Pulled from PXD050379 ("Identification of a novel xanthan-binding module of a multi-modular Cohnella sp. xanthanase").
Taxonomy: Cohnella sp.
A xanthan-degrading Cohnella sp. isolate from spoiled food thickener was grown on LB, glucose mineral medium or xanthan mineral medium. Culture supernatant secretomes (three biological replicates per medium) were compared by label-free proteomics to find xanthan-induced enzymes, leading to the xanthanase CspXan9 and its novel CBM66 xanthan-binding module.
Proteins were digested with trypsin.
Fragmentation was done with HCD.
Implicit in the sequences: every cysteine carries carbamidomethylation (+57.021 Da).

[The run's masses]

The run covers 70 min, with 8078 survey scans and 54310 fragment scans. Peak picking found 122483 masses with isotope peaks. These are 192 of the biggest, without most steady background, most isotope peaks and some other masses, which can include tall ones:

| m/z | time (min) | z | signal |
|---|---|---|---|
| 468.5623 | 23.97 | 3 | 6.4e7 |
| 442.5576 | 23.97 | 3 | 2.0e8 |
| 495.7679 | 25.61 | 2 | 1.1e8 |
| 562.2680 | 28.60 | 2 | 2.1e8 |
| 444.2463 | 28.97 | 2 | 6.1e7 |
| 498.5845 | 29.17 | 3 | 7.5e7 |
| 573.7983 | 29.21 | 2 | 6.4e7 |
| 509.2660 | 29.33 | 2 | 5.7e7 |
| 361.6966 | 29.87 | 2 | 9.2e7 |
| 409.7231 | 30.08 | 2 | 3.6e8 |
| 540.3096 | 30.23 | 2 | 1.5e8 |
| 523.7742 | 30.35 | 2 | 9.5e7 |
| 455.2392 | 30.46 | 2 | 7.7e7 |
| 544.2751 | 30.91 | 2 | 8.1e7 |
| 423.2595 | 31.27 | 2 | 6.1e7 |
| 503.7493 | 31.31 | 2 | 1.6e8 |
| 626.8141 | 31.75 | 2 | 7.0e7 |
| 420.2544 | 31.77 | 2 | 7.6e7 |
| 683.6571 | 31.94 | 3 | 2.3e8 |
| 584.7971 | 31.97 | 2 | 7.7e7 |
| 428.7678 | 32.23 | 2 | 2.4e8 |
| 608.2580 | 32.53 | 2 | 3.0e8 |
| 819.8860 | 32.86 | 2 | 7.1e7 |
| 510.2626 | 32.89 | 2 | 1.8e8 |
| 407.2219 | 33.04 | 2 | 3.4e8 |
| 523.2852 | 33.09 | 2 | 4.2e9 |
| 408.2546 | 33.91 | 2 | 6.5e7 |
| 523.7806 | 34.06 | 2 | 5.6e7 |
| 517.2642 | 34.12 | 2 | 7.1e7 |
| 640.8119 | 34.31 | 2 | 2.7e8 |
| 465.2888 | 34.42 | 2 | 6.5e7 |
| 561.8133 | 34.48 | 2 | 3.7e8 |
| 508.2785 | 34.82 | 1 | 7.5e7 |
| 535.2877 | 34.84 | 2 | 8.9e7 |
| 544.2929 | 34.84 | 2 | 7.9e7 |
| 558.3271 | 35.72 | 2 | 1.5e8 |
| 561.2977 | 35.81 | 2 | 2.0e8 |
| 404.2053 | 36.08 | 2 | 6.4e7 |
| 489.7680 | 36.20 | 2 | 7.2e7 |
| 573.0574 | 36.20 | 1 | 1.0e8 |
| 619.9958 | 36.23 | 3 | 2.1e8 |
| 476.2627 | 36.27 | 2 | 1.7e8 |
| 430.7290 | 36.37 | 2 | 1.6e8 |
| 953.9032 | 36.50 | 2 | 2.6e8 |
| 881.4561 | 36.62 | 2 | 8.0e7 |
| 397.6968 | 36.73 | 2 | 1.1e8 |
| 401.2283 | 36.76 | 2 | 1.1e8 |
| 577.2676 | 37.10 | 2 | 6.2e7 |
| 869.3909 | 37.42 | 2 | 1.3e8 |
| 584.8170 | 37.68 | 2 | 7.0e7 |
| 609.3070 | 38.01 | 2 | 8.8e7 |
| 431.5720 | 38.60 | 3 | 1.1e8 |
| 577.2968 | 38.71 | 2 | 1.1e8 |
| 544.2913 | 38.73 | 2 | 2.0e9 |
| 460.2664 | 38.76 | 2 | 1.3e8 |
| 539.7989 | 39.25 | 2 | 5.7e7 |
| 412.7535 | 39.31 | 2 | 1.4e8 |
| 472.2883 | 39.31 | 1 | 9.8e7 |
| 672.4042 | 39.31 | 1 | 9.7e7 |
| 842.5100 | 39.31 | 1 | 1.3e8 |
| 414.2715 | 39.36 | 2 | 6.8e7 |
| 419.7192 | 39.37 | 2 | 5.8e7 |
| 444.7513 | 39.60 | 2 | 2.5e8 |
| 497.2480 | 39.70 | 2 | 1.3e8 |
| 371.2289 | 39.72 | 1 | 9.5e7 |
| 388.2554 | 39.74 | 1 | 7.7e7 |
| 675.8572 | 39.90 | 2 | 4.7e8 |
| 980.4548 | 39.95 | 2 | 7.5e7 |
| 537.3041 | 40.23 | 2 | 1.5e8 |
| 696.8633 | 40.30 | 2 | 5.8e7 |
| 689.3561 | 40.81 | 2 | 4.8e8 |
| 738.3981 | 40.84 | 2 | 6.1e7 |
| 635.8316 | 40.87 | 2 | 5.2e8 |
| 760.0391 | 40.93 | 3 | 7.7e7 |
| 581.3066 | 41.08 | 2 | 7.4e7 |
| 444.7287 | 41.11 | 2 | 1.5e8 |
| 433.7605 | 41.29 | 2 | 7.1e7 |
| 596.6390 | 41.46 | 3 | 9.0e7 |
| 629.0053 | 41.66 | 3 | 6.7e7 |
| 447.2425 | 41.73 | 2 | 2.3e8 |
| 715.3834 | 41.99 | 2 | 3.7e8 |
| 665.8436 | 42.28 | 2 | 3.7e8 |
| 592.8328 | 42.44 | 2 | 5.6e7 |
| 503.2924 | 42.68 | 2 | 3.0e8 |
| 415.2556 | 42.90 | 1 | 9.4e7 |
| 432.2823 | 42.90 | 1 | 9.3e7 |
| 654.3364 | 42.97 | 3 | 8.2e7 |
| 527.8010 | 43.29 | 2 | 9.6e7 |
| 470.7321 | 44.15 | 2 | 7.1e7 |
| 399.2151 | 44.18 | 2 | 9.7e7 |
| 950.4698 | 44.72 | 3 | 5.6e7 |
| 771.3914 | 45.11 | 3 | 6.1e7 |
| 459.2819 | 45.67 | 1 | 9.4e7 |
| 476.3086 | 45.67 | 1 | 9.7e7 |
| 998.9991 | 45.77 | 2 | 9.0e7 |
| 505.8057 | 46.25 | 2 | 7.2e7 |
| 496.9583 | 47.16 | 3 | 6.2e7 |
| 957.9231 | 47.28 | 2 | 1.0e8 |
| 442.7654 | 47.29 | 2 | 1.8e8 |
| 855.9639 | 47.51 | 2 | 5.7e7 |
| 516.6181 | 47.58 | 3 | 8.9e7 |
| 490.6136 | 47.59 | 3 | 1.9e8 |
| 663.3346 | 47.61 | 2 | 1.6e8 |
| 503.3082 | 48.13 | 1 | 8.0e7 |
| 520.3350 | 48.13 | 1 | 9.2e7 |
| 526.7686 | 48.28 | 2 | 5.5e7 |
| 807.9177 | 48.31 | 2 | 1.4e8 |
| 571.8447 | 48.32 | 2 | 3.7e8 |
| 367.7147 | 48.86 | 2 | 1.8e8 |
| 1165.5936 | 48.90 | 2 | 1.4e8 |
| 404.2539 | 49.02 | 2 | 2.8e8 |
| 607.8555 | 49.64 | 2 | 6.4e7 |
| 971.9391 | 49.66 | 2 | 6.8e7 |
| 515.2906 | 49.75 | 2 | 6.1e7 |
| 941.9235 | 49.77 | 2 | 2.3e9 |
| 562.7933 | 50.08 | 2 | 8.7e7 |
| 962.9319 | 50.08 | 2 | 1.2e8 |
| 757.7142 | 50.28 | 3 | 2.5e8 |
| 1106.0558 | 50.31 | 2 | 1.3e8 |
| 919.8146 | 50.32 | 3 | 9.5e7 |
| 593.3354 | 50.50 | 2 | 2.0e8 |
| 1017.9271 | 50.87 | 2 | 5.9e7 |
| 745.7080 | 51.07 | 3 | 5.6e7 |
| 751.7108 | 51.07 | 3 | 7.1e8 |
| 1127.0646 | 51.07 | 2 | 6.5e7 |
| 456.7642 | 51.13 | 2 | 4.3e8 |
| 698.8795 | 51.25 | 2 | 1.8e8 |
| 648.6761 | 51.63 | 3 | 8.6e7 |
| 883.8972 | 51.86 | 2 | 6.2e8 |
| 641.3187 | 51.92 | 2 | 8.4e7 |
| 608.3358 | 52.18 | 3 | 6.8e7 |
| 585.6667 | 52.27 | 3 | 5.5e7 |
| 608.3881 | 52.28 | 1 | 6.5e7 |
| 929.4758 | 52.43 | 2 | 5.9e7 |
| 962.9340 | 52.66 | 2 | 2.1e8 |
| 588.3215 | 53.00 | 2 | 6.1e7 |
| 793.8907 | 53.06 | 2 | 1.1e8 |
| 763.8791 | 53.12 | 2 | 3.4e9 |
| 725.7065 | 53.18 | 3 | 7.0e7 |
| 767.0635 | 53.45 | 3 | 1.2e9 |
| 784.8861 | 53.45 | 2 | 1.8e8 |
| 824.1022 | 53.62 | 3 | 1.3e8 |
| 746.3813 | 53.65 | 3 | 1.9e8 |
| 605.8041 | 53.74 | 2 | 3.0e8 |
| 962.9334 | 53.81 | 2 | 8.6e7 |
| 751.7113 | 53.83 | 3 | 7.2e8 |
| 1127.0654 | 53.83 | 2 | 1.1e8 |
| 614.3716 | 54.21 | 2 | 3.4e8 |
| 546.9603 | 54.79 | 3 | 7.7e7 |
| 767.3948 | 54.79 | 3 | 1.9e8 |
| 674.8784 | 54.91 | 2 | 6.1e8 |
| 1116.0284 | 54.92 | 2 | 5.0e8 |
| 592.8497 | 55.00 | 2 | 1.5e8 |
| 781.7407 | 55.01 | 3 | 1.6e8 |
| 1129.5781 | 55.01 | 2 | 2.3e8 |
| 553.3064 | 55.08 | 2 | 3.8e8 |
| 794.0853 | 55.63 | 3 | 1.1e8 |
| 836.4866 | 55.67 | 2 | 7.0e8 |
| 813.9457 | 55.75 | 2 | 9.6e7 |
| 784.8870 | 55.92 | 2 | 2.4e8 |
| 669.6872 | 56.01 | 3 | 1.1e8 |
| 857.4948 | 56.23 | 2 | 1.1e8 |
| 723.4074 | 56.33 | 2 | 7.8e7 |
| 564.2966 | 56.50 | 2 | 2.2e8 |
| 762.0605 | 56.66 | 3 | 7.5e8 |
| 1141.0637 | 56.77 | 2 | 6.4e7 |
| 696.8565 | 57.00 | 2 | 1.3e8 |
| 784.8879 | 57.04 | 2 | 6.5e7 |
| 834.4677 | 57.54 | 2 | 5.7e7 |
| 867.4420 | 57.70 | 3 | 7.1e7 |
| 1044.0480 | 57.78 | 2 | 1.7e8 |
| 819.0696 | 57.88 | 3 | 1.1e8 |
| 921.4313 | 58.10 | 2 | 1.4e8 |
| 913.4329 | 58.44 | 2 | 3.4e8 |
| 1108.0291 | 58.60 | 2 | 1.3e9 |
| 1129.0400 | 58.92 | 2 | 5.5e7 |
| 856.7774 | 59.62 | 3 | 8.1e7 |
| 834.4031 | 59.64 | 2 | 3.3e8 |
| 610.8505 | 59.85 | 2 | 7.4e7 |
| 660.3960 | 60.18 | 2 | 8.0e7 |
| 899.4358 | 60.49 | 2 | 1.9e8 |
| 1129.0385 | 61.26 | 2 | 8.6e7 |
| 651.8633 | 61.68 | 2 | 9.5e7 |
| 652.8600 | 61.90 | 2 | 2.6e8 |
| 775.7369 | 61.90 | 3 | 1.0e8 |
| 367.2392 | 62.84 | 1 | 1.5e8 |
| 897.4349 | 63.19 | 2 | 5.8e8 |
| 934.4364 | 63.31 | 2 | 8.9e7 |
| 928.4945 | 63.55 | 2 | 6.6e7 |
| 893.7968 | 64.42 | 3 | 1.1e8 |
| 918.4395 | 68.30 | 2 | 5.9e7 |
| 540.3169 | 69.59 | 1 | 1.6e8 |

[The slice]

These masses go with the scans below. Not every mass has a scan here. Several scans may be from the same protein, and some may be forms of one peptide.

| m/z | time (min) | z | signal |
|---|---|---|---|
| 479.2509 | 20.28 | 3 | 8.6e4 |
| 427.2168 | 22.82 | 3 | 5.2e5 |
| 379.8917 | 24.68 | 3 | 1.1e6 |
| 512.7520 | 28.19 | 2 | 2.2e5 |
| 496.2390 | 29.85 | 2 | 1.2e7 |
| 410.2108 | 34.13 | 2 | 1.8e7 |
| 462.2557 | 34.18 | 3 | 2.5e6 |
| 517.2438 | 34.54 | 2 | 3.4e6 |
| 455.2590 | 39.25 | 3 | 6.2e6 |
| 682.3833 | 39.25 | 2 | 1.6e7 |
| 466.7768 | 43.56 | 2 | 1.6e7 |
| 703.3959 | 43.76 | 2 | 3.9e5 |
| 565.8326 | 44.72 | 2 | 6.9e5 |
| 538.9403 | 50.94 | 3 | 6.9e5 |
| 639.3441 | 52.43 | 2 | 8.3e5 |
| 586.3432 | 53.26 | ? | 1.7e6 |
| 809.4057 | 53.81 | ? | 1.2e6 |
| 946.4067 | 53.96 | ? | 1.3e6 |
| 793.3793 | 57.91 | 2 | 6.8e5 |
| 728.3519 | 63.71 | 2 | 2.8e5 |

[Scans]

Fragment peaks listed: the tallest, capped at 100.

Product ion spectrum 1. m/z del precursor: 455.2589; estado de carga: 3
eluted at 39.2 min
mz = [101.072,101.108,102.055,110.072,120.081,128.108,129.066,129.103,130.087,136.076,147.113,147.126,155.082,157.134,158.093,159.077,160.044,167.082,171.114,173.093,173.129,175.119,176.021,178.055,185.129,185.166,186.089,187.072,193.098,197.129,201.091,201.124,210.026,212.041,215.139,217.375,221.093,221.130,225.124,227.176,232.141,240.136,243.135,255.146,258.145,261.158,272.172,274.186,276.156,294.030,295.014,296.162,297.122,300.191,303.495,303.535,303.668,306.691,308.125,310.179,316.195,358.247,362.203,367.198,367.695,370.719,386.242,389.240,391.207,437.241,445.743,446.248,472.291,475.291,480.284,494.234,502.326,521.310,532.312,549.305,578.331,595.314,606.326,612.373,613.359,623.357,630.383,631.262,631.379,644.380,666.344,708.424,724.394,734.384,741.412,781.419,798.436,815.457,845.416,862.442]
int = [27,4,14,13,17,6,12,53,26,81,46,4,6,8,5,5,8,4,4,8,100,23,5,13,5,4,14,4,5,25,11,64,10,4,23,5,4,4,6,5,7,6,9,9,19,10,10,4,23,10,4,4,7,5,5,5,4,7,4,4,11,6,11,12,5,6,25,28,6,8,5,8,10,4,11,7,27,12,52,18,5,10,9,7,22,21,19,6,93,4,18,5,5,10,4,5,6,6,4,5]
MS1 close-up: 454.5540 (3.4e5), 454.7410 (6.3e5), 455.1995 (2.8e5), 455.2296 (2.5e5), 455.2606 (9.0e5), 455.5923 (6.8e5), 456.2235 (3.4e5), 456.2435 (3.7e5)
Fragment ions: 147.113 [y1 +K] | 276.156 [y2 +E] | 389.240 [y3 +L] | 502.326 [y4 +L] | 630.383 [y5 +Q] | 815.457 [y7 +GQ] | 386.242 [b4] | 549.305 [b5 +Y] | 606.326 [b6 +G] | 303.668 [b6 2+] | 734.384 [b7 +Q] | 367.695 [b7 2+] | 862.442 [b8 +Q] | 129.103 [y1-H2O] | 130.087 [y1-NH3] | 258.145 [y2-H2O] | 612.373 [y5-H2O] | 613.359 [y5-NH3] | 306.691 [y5-H2O 2+] | 741.412 [y6-NH3] | 370.719 [y6-H2O 2+] | 798.436 [y7-NH3] | 845.416 [b8-NH3] | 101.108 [a1] | 358.247 [a4] | 521.310 [a5] | 578.331 [a6] | 308.125 [SGY internal] | 101.072 [imm(Q)] | 102.055 [imm(E)] | 136.076 [imm(Y)]
What it could be: {"KISGYGQQLLEK": 0.99}
From: Small ribosomal subunit protein uS4 (rpsD, A0ABT6TJJ8, Cohnella hashimotonis)

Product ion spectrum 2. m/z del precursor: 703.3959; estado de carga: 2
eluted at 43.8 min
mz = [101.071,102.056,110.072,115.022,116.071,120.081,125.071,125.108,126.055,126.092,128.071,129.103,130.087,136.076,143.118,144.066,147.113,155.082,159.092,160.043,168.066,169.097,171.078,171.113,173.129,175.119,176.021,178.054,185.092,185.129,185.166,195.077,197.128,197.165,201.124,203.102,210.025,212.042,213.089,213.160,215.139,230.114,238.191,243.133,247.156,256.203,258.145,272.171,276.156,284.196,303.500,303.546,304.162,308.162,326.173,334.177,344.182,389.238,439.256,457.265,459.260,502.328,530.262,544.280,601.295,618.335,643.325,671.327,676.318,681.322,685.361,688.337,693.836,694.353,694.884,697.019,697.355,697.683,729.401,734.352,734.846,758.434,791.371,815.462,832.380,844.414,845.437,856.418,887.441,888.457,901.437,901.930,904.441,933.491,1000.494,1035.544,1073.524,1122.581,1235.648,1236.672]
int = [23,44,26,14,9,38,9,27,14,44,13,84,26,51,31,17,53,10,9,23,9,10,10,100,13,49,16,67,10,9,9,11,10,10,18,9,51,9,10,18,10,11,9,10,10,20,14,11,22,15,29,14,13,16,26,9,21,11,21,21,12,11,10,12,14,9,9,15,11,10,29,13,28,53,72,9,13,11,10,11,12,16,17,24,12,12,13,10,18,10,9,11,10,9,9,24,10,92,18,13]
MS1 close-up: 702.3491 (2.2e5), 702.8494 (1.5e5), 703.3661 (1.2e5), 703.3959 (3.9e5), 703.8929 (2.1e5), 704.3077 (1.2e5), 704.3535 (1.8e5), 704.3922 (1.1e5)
Against scan 1, this peptide measures about 42.02 Da heavier. Shared peaks include that scan's y1, y2, y3, y4 and y7.
Fragment ions: 147.113 [y1 +K] | 276.156 [y2 +E] | 389.238 [y3 +L] | 502.328 [y4 +L] | 758.434 [y6 +QQ] | 815.462 [y7 +G] | 1035.544 [y9 +GY] | 1122.581 [y10 +S] | 1235.648 [y11 +I] | 618.335 [y11 2+] | 171.113 [b1 +[Acetyl]-K] | 284.196 [b2 +I] | 904.441 [b8] | 129.103 [y1-H2O] | 130.087 [y1-NH3] | 258.145 [y2-H2O] | 887.441 [b8-NH3] | 1000.494 [b9-NH3] | 143.118 [a1] | 256.203 [a2] | 694.884 [precursor-NH3 2+] | 101.071 [imm(Q)] | 102.056 [imm(E)] | 136.076 [imm(Y)]
What it could be: {"[Acetyl]-KISGYGQQLLEK": 0.85, "something else": 0.15}
From: Small ribosomal subunit protein uS4 (rpsD, A0ABT6TJJ8, Cohnella hashimotonis)

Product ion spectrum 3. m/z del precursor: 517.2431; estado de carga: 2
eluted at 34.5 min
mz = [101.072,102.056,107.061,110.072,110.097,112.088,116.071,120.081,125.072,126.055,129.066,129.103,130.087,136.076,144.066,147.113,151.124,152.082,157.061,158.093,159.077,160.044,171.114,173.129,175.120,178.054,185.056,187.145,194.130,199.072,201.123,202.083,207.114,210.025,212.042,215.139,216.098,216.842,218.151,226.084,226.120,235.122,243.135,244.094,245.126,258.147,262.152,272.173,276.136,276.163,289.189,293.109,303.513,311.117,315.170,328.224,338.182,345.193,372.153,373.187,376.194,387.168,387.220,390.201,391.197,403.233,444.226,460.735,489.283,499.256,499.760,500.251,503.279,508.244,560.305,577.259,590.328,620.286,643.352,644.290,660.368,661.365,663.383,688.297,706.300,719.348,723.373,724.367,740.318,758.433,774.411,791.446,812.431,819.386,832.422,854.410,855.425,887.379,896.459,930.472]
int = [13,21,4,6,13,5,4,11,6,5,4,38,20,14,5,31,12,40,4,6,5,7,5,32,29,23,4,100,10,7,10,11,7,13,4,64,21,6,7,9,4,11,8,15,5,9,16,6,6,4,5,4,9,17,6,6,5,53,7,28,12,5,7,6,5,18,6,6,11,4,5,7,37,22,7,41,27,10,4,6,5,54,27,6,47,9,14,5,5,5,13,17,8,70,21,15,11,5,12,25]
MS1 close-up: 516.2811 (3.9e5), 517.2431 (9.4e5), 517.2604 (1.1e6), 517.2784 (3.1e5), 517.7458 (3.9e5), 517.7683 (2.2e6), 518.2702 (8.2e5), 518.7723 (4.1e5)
Fragment ions: 147.113 [y1 +K] | 390.201 [y3 +NE] | 503.279 [y4 +L] | 560.305 [y5 +G] | 723.373 [y6 +Y] | 854.410 [y7 +M] | 311.117 [b2 +[Acetyl]-HM] | 644.290 [b5 +YGL] | 887.379 [b7 +NE] | 129.103 [y1-H2O] | 130.087 [y1-NH3] | 258.147 [y2-H2O] | 243.135 [y4-H2O 2+] | 293.109 [b2-H2O] | 740.318 [b6-H2O] | 152.082 [a1] | 508.244 [precursor-H2O 2+] | 102.056 [imm(E)] | 110.072 [imm(H)] | 136.076 [imm(Y)]
What it could be: {"[Acetyl]-HMYGLNEK": 0.85, "something else": 0.15}
From: Small ribosomal subunit protein uS4 (rpsD, A0ABT6TJJ8, Cohnella hashimotonis)

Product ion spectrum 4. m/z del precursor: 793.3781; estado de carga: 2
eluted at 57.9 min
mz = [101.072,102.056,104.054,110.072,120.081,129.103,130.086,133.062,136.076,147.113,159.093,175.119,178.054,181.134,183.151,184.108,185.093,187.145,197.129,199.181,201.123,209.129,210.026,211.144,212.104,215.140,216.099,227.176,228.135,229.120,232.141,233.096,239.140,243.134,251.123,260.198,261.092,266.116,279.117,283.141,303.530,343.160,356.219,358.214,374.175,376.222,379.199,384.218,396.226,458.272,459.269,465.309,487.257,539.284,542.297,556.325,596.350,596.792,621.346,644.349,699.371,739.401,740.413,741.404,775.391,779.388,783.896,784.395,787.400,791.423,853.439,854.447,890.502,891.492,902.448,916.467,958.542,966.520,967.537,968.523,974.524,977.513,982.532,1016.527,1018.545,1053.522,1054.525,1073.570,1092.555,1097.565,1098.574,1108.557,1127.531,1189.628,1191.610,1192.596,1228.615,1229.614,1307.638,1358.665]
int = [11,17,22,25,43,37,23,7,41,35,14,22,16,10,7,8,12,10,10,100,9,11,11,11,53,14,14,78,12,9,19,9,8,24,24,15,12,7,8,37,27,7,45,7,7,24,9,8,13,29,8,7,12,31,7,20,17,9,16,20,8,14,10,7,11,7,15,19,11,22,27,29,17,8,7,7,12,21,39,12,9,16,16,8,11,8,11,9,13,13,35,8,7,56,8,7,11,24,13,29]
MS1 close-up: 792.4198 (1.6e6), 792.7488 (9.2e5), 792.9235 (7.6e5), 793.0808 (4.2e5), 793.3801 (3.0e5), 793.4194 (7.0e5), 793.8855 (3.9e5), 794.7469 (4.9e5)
Fragment ions: 175.119 [y1 +R] | 458.272 [y4 +PSV] | 644.349 [y5 +W] | 791.423 [y6 +F] | 890.502 [y7 +V] | 977.513 [y8 +S] | 1092.555 [y9 +D] | 1307.638 [y11 +TN] | 279.117 [b2 +MF] | 251.123 [a2] | 104.054 [imm(M)] | 120.081 [imm(F)] | 159.093 [imm(W)]
What it could be: {"MFTNDSVFWPSVR": 0.90}
From: Sugar ABC transporter permease (KB449_27270, A0ABT6TQV9, Cohnella hashimotonis)

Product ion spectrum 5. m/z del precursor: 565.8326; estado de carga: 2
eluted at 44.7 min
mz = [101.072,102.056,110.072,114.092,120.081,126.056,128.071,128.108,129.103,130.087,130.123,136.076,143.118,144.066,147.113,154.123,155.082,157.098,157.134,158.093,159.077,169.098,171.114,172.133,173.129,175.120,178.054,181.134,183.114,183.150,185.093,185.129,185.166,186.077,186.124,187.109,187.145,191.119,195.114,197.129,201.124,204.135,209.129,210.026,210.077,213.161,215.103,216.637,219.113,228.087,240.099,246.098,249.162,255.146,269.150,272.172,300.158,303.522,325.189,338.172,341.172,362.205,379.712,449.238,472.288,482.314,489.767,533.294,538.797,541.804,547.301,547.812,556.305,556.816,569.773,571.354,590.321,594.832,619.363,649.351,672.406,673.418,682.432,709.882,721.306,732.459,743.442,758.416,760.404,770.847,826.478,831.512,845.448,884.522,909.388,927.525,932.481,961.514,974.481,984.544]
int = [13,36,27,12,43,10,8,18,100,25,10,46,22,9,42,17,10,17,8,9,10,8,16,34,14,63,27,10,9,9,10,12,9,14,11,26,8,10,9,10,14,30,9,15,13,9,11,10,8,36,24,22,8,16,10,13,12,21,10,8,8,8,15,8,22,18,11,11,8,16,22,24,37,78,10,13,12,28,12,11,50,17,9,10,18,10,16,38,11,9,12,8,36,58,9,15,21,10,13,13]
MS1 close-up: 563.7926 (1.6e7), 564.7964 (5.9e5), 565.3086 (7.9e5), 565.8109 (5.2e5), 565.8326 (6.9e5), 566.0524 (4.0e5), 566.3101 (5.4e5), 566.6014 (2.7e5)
Fragment ions: 147.113 [y1 +K] | 204.135 [y2 +G] | 362.205 [y4 +GT] | 449.238 [y5 +S] | 649.351 [y7 +SL] | 482.314 [b4] | 682.432 [b6 +SL] | 826.478 [b8 +SG] | 927.525 [b9 +T] | 984.544 [b10 +G] | 129.103 [y1-H2O] | 130.087 [y1-NH3] | 186.124 [y2-H2O] | 187.109 [y2-NH3] | 556.816 [precursor-H2O 2+]
What it could be: {"[Acetyl]-RLGISLSGTGK": 0.50, "something else": 0.50}
From: Small ribosomal subunit protein uS4 (rpsD, A0ABT6TJJ8, Cohnella hashimotonis), if the peptide is right

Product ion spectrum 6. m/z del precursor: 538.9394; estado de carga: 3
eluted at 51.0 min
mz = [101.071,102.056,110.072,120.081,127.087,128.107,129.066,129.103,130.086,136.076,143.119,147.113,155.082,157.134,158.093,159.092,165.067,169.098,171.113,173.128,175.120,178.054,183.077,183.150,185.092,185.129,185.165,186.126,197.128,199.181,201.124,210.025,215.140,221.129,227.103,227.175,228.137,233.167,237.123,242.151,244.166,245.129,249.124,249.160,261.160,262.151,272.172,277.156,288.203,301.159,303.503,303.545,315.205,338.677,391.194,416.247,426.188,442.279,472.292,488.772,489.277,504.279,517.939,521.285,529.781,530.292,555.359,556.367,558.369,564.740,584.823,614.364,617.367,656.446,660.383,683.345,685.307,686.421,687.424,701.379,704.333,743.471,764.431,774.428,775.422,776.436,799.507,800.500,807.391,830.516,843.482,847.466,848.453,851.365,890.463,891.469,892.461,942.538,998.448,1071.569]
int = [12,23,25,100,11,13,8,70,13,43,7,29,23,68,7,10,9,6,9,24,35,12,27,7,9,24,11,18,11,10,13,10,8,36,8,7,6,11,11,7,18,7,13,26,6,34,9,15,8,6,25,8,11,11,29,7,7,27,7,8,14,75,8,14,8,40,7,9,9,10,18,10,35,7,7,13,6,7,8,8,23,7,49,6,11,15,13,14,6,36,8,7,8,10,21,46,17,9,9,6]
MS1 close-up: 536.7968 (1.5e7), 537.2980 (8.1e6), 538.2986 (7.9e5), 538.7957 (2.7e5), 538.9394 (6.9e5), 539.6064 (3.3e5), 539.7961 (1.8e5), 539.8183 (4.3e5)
Fragment ions: 175.120 [y1 +R] | 262.151 [y2 +S] | 391.194 [y3 +E] | 504.279 [y4 +L] | 617.367 [y5 +L] | 764.431 [y6 +F] | 186.126 [b2 +GK] | 851.365 [b8] | 426.188 [b8 2+] | 998.448 [b9 +F] | 158.093 [y1-NH3] | 245.129 [y2-NH3] | 169.098 [b2-NH3] | 102.056 [imm(E)] | 120.081 [imm(F)]
What it could be: {"GKSGENFMFLLESR": 0.95}
From: Small ribosomal subunit protein uS4 (rpsD, A0ABT6TJJ8, Cohnella hashimotonis)

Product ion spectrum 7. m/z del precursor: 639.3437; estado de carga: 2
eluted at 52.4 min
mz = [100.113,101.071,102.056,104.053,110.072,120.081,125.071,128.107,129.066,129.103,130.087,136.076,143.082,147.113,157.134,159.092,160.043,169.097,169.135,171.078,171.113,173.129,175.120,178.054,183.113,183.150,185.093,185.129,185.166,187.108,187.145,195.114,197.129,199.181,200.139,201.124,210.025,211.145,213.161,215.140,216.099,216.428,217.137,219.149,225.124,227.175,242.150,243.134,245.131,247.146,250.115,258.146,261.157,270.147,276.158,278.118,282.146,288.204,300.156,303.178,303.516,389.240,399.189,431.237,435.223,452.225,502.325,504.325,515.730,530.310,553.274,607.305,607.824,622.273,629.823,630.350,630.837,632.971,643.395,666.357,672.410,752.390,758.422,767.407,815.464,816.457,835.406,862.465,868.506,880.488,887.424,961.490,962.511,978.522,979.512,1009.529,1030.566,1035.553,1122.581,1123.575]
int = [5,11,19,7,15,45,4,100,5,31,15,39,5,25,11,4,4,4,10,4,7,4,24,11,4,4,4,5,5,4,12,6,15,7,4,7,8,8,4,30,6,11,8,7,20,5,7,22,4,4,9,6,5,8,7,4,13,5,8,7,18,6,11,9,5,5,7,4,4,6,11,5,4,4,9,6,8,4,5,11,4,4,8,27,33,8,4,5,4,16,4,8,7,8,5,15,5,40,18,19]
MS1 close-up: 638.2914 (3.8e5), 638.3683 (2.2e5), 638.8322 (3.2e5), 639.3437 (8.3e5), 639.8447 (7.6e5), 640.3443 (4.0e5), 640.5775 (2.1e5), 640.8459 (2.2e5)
Compared with scan 2, this peptide measures about 128.10 Da lighter. Recurring here: that scan's y1, y2, y3, y4, y7, y9 and y10.
Fragment ions: 147.113 [y1 +K] | 276.158 [y2 +E] | 389.240 [y3 +L] | 502.325 [y4 +L] | 815.464 [y7 +GQQ] | 978.522 [y8 +Y] | 1035.553 [y9 +G] | 1122.581 [y10 +S] | 243.134 [b2 +[Acetyl]-IS] | 300.156 [b3 +G] | 129.103 [y1-H2O] | 130.087 [y1-NH3] | 258.146 [y2-H2O] | 225.124 [b2-H2O] | 282.146 [b3-H2O] | 128.107 [a1] | 215.140 [a2] | 101.071 [imm(Q)] | 102.056 [imm(E)] | 136.076 [imm(Y)] | 1123.575 [y10 iso1]
What it could be: {"[Acetyl]-ISGYGQQLLEK": 0.80, "something else": 0.20}
From: Small ribosomal subunit protein uS4 (rpsD, A0ABT6TJJ8, Cohnella hashimotonis), if the peptide is right

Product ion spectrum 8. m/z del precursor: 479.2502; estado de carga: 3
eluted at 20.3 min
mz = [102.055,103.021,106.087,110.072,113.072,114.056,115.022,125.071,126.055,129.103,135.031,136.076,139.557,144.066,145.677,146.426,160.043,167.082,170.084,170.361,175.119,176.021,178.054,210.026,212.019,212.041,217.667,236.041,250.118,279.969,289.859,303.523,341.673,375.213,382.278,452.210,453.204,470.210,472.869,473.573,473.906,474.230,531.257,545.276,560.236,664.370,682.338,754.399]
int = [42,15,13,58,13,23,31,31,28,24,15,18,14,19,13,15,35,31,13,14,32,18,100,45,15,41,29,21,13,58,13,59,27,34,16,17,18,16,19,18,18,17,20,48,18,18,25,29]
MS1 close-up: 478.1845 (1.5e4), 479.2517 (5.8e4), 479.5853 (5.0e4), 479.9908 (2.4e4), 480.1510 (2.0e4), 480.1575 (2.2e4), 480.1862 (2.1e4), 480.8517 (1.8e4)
Fragment ions: 175.119 [y1 +R] | 545.276 [y5] | 682.338 [y6 +H] | 341.673 [y6 2+] | 531.257 [y10 2+] | 375.213 [b3 +RAF] | 754.399 [b7] | 474.230 [y9-NH3 2+] | 473.573 [precursor-NH3 3+] | 110.072 [imm(H)] | 473.906 [precursor-NH3 3+ iso1]
What it could be: {"RAFPPGQHGANQR": 0.60, "something else": 0.40}
From: Small ribosomal subunit protein uS4 (rpsD, A0ABT6TJJ8, Cohnella hashimotonis), if the peptide is right

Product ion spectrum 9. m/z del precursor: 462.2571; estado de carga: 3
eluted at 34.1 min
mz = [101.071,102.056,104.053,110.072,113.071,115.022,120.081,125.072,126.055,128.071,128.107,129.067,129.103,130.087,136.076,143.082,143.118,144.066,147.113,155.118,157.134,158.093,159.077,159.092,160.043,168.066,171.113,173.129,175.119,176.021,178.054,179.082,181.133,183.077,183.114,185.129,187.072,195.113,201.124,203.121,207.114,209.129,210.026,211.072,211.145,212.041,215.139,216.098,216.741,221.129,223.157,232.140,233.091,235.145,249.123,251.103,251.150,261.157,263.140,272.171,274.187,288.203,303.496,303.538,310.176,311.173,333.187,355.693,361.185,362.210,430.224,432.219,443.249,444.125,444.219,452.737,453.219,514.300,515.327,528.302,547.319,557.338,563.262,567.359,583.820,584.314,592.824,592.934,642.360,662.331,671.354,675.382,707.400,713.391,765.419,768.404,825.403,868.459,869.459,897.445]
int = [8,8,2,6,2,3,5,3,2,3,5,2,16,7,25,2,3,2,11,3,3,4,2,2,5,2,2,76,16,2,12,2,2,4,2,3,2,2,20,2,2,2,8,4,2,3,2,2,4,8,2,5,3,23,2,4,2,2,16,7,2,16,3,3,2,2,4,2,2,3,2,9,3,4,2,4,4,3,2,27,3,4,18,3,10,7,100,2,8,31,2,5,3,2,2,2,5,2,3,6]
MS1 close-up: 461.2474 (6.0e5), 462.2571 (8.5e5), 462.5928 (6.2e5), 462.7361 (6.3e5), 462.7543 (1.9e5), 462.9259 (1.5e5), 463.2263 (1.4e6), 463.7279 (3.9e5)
Fragment ions: 175.119 [y1 +R] | 288.203 [y2 +L] | 209.129 [y3 2+ +E] | 514.300 [y4 +P] | 642.360 [y5 +Q] | 443.249 [y7 2+ +SR] | 528.302 [y9 2+ +GI] | 592.824 [y10 2+ +E] | 201.124 [b2 +TV] | 158.093 [y1-NH3] | 868.459 [y7-NH3] | 583.820 [y10-H2O 2+] | 584.314 [y10-NH3 2+] | 183.114 [b2-H2O] | 173.129 [a2] | 143.118 [GI-CO internal] | 159.077 [EG-CO internal] | 171.113 [GI internal] | 187.072 [EG internal] | 101.071 [imm(Q)] | 102.056 [imm(E)]
What it could be: {"TVEGISRQPELR": 0.98}
From: ATP synthase subunit c (atpE, A0ABT6TTS3, Cohnella hashimotonis)

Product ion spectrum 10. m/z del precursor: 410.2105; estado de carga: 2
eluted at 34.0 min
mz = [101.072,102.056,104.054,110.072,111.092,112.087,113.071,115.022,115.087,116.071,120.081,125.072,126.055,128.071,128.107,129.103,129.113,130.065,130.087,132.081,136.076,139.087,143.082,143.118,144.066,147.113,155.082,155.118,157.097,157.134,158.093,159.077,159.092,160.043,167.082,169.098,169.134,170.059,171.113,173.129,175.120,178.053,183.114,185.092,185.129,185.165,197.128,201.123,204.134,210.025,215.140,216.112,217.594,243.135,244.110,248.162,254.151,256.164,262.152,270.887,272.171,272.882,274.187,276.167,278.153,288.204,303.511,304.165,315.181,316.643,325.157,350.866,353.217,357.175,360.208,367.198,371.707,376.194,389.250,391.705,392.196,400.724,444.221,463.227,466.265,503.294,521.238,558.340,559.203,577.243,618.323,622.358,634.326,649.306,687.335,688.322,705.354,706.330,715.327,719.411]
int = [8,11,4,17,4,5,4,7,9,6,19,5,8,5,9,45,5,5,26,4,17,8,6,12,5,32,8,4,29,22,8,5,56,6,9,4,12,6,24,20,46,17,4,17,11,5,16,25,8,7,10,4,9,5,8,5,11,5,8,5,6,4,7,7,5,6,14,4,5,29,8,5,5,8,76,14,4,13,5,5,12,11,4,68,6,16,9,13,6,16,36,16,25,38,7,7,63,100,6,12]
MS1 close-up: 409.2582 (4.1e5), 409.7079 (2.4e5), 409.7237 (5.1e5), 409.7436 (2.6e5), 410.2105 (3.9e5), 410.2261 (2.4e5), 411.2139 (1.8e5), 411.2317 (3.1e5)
Fragment ions: 175.120 [y1 +R] | 262.152 [y2 +S] | 376.194 [y3 +N] | 463.227 [y4 +S] | 649.306 [y5 +W] | 325.157 [y5 2+] | 706.330 [y6 +G] | 171.113 [b2 +LG] | 444.221 [b4 +WS] | 158.093 [y1-NH3] | 316.643 [y5-NH3 2+] | 688.322 [y6-H2O] | 143.118 [a2] | 112.087 [imm(R-NH3)] | 129.113 [imm(R)] | 159.092 [imm(W)]
What it could be: {"LGWSNSR": 0.99}
From: Small ribosomal subunit protein uS4 (rpsD, A0ABT6TJJ8, Cohnella hashimotonis)

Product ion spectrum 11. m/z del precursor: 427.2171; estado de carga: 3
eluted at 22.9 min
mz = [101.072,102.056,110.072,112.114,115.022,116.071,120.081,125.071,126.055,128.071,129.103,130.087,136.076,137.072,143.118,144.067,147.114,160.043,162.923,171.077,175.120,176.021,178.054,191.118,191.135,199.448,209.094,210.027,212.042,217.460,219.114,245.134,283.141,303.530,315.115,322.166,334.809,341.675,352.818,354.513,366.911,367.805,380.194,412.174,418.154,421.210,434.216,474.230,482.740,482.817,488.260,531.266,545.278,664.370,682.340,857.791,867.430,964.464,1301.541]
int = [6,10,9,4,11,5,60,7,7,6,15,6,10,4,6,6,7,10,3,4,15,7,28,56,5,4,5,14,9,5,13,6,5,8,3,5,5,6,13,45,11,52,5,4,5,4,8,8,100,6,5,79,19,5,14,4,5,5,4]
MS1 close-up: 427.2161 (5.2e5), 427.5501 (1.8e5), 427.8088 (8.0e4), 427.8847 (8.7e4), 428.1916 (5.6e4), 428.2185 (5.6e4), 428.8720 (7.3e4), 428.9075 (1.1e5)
Fragment ions: 175.120 [y1 +R] | 488.260 [y4 +ANQ] | 545.278 [y5 +G] | 682.340 [y6 +H] | 341.675 [y6 2+] | 867.430 [y8 +GQ] | 434.216 [y8 2+] | 964.464 [y9 +P] | 482.740 [y9 2+] | 322.166 [y9 3+] | 531.266 [y10 2+ +P] | 354.513 [y10 3+] | 219.114 [b2 +AF] | 474.230 [y9-NH3 2+] | 191.118 [a2] | 421.210 [precursor-H2O 3+] | 283.141 [PGQ internal] | 380.194 [PPGQ internal] | 101.072 [imm(Q)] | 110.072 [imm(H)] | 120.081 [imm(F)]
What it could be: {"AFPPGQHGANQR": 0.99}
From: Small ribosomal subunit protein uS4 (rpsD, A0ABT6TJJ8, Cohnella hashimotonis)

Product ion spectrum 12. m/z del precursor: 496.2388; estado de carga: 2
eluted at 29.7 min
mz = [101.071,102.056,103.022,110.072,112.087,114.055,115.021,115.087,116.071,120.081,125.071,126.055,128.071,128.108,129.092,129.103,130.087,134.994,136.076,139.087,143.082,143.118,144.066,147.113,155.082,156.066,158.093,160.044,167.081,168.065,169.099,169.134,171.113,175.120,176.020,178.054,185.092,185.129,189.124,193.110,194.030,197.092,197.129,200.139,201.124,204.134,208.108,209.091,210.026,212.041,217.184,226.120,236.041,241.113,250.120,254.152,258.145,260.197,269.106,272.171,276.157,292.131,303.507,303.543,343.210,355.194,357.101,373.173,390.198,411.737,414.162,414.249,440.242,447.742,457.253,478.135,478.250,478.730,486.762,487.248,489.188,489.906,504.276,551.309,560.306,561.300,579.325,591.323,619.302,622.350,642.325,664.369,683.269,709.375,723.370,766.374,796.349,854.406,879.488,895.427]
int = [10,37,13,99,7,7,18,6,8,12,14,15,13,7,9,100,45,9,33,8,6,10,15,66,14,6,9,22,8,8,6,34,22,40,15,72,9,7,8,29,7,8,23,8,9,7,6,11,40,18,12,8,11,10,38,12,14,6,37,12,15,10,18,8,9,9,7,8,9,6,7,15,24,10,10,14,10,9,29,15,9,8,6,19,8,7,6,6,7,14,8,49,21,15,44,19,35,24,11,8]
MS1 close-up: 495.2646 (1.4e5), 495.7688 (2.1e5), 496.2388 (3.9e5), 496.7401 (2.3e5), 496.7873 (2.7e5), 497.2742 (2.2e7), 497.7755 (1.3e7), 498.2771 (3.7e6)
Compared with scan 3, this peptide measures about 42.01 Da lighter. The peaks in common include that scan's y1, y3, y5, y6 and y7. Moved by the same mass: that scan's b2 to 269.106.
Fragment ions: 147.113 [y1 +K] | 276.157 [y2 +E] | 390.198 [y3 +N] | 560.306 [y5 +GL] | 723.370 [y6 +Y] | 854.406 [y7 +M] | 269.106 [b2 +HM] | 489.188 [b4 +YG] | 129.103 [y1-H2O] | 130.087 [y1-NH3] | 258.145 [y2-H2O] | 373.173 [y3-NH3] | 414.162 [b3-H2O] | 241.113 [a2] | 102.056 [imm(E)] | 110.072 [imm(H)] | 136.076 [imm(Y)]
What it could be: {"HMYGLNEK": 0.99}
From: Small ribosomal subunit protein uS4 (rpsD, A0ABT6TJJ8, Cohnella hashimotonis)

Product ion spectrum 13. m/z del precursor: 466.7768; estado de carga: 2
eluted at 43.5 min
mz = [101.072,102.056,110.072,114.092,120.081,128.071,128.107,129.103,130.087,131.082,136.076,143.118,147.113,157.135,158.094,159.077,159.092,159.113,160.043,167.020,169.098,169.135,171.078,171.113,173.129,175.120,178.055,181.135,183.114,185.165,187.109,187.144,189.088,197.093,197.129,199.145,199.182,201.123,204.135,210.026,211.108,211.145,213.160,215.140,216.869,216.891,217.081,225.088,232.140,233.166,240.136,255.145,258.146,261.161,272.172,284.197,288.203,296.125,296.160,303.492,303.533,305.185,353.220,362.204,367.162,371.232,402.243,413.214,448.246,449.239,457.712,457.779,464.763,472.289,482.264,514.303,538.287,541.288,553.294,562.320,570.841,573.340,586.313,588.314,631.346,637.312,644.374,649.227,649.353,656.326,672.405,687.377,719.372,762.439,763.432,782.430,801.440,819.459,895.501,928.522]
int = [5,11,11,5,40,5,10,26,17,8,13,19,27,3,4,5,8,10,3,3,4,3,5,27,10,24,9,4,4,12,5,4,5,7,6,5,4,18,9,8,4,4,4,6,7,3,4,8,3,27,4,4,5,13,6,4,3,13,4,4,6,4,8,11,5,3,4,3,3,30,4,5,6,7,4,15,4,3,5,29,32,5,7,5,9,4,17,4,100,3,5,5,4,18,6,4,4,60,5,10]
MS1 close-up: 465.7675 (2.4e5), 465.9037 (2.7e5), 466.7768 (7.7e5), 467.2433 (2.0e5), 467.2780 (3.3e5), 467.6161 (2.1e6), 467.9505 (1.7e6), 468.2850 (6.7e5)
Fragment ions: 147.113 [y1 +K] | 204.135 [y2 +G] | 305.185 [y3 +T] | 362.204 [y4 +G] | 449.239 [y5 +S] | 562.320 [y6 +L] | 649.353 [y7 +S] | 762.439 [y8 +I] | 819.459 [y9 +G] | 171.113 [b2 +LG] | 284.197 [b3 +I] | 371.232 [b4 +S] | 129.103 [y1-H2O] | 130.087 [y1-NH3] | 187.109 [y2-NH3] | 631.346 [y7-H2O] | 801.440 [y9-H2O] | 353.220 [b4-H2O] | 143.118 [a2] | 240.136 [GIS-H2O internal] | 258.146 [GIS internal]
What it could be: {"LGISLSGTGK": 0.99}
From: Small ribosomal subunit protein uS4 (rpsD, A0ABT6TJJ8, Cohnella hashimotonis)

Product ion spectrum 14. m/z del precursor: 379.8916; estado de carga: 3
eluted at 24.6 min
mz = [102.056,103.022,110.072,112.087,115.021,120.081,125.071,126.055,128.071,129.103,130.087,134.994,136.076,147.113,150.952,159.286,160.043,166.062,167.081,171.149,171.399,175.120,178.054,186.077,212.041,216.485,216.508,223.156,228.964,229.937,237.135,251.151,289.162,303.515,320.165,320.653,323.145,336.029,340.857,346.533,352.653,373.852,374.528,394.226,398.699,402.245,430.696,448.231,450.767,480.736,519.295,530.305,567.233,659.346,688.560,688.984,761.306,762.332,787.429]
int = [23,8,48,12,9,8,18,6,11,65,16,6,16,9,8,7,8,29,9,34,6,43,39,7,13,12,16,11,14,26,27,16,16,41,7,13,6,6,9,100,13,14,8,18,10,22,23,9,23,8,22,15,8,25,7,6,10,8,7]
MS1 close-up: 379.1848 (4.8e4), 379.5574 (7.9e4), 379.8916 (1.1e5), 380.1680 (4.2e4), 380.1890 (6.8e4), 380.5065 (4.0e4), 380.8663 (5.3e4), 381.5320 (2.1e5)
Fragment ions: 175.120 [y1 +R] | 289.162 [y2 +N] | 402.245 [y3 +I] | 530.305 [y4 +Q] | 659.346 [y5 +E] | 394.226 [y6 2+ +K] | 450.767 [y7 2+ +L] | 519.295 [y8 2+ +H] | 346.533 [y8 3+] | 237.135 [b2 +VH] | 102.056 [imm(E)] | 110.072 [imm(H)] | 112.087 [imm(R-NH3)]
What it could be: {"VHLKEQINR as its M+1 isotope": 0.99}
From: Uncharacterized protein (KB449_16055, A0ABT6TKP9, Cohnella hashimotonis)

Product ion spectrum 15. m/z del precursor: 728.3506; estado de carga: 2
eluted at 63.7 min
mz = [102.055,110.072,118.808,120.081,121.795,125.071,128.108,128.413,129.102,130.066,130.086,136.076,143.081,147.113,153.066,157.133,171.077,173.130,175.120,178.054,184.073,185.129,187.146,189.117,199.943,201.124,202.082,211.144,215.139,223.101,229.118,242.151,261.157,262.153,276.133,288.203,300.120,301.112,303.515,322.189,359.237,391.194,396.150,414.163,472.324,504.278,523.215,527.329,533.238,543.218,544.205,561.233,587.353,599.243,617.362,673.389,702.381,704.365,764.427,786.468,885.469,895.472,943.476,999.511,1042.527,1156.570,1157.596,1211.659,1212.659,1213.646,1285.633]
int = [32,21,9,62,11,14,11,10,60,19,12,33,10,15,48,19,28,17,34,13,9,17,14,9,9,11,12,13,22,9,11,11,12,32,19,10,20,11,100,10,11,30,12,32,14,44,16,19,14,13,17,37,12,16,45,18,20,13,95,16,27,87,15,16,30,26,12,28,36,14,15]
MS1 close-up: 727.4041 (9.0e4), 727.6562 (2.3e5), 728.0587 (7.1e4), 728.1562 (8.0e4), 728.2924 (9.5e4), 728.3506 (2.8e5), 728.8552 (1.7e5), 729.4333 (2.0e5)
Compared with scan 6, the neutral mass is about 159.11 Da lighter. The peaks in common include that scan's y1, y2, y3, y4, y5 and y6.
Fragment ions: 175.120 [y1 +R] | 262.153 [y2 +S] | 391.194 [y3 +E] | 504.278 [y4 +L] | 617.362 [y5 +L] | 764.427 [y6 +F] | 895.472 [y7 +M] | 1042.527 [y8 +F] | 1156.570 [y9 +N] | 1285.633 [y10 +E] | 171.077 [b2 +[Delta:H(2)C(2)]-SG] | 300.120 [b3 +E] | 414.163 [b4 +N] | 561.233 [b5 +F] | 153.066 [b2-H2O] | 396.150 [b4-H2O] | 543.218 [b5-H2O] | 544.205 [b5-NH3] | 143.081 [a2] | 533.238 [a5] | 301.112 [GEN internal] | 102.055 [imm(E)] | 120.081 [imm(F)]
What it could be: {"[Delta:H(2)C(2)]-SGENFMFLLESR": 0.85, "something else": 0.15}
From: Small ribosomal subunit protein uS4 (rpsD, A0ABT6TJJ8, Cohnella hashimotonis)

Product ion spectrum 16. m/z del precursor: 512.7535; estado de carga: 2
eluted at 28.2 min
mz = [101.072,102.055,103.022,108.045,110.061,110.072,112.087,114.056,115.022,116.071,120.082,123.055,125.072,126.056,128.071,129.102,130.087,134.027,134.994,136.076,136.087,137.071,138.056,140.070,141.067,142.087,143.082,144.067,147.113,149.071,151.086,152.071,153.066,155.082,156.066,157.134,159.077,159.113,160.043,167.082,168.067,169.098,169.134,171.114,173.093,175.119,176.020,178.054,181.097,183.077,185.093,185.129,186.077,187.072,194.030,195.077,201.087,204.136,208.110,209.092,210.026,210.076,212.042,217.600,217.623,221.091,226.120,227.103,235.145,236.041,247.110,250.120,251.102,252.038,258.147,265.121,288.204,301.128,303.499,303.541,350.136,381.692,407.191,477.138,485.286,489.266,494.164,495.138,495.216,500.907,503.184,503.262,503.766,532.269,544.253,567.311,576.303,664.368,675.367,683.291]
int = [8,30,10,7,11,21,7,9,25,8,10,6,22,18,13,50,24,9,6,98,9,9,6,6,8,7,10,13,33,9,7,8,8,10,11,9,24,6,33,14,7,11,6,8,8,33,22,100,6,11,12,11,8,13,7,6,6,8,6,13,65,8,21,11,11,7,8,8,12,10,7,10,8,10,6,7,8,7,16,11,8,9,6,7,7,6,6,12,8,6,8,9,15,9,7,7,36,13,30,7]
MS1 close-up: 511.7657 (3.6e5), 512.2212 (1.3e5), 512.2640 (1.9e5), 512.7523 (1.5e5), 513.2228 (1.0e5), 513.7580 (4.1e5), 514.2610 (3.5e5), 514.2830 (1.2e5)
Fragment ions: nothing assigned
What it could be: no peptide assigned

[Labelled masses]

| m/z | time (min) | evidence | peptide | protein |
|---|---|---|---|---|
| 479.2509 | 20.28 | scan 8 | RAFPPGQHGANQR (uncertain) | rpsD, if the peptide is right |
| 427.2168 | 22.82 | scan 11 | AFPPGQHGANQR | rpsD |
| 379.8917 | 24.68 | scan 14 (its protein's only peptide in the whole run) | VHLKEQINR as its M+1 isotope | Uncharacterized protein (A0ABT6TKP9) (rests on one peptide) |
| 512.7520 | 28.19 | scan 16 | unknown | - |
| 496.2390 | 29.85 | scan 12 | HMYGLNEK | rpsD |
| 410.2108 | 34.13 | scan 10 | LGWSNSR | rpsD |
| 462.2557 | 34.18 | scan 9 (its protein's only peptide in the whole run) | TVEGISRQPELR | atpE (rests on one peptide) |
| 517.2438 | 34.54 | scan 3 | [Acetyl]-HMYGLNEK | rpsD |
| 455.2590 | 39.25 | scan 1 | KISGYGQQLLEK | rpsD |
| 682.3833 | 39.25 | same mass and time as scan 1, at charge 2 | KISGYGQQLLEK | rpsD |
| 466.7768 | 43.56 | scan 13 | LGISLSGTGK | rpsD |
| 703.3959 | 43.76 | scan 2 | [Acetyl]-KISGYGQQLLEK | rpsD |
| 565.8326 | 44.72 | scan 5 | [Acetyl]-RLGISLSGTGK (only a guess) | rpsD, if the peptide is right |
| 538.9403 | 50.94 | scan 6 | GKSGENFMFLLESR | rpsD |
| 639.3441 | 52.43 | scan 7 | [Acetyl]-ISGYGQQLLEK (uncertain) | rpsD, if the peptide is right |
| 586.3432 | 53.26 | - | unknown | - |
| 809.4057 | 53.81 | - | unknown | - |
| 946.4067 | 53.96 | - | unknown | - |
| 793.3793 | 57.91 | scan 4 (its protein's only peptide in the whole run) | MFTNDSVFWPSVR | Sugar ABC transporter permease (A0ABT6TQV9) (rests on one peptide) |
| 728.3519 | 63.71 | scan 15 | [Delta:H(2)C(2)]-SGENFMFLLESR | rpsD |

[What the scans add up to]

- Scans 1, 2, 3, 6, 10, 11, 12, 13 and 15: 7 peptides of Small ribosomal subunit protein uS4 (rpsD, A0ABT6TJJ8, Cohnella hashimotonis). These scans cover residues 15-24, 29-40, 42-53, 58-65, 79-92 and 100-106 of its 199 residues. Scans 5, 7 and 8 may belong here too.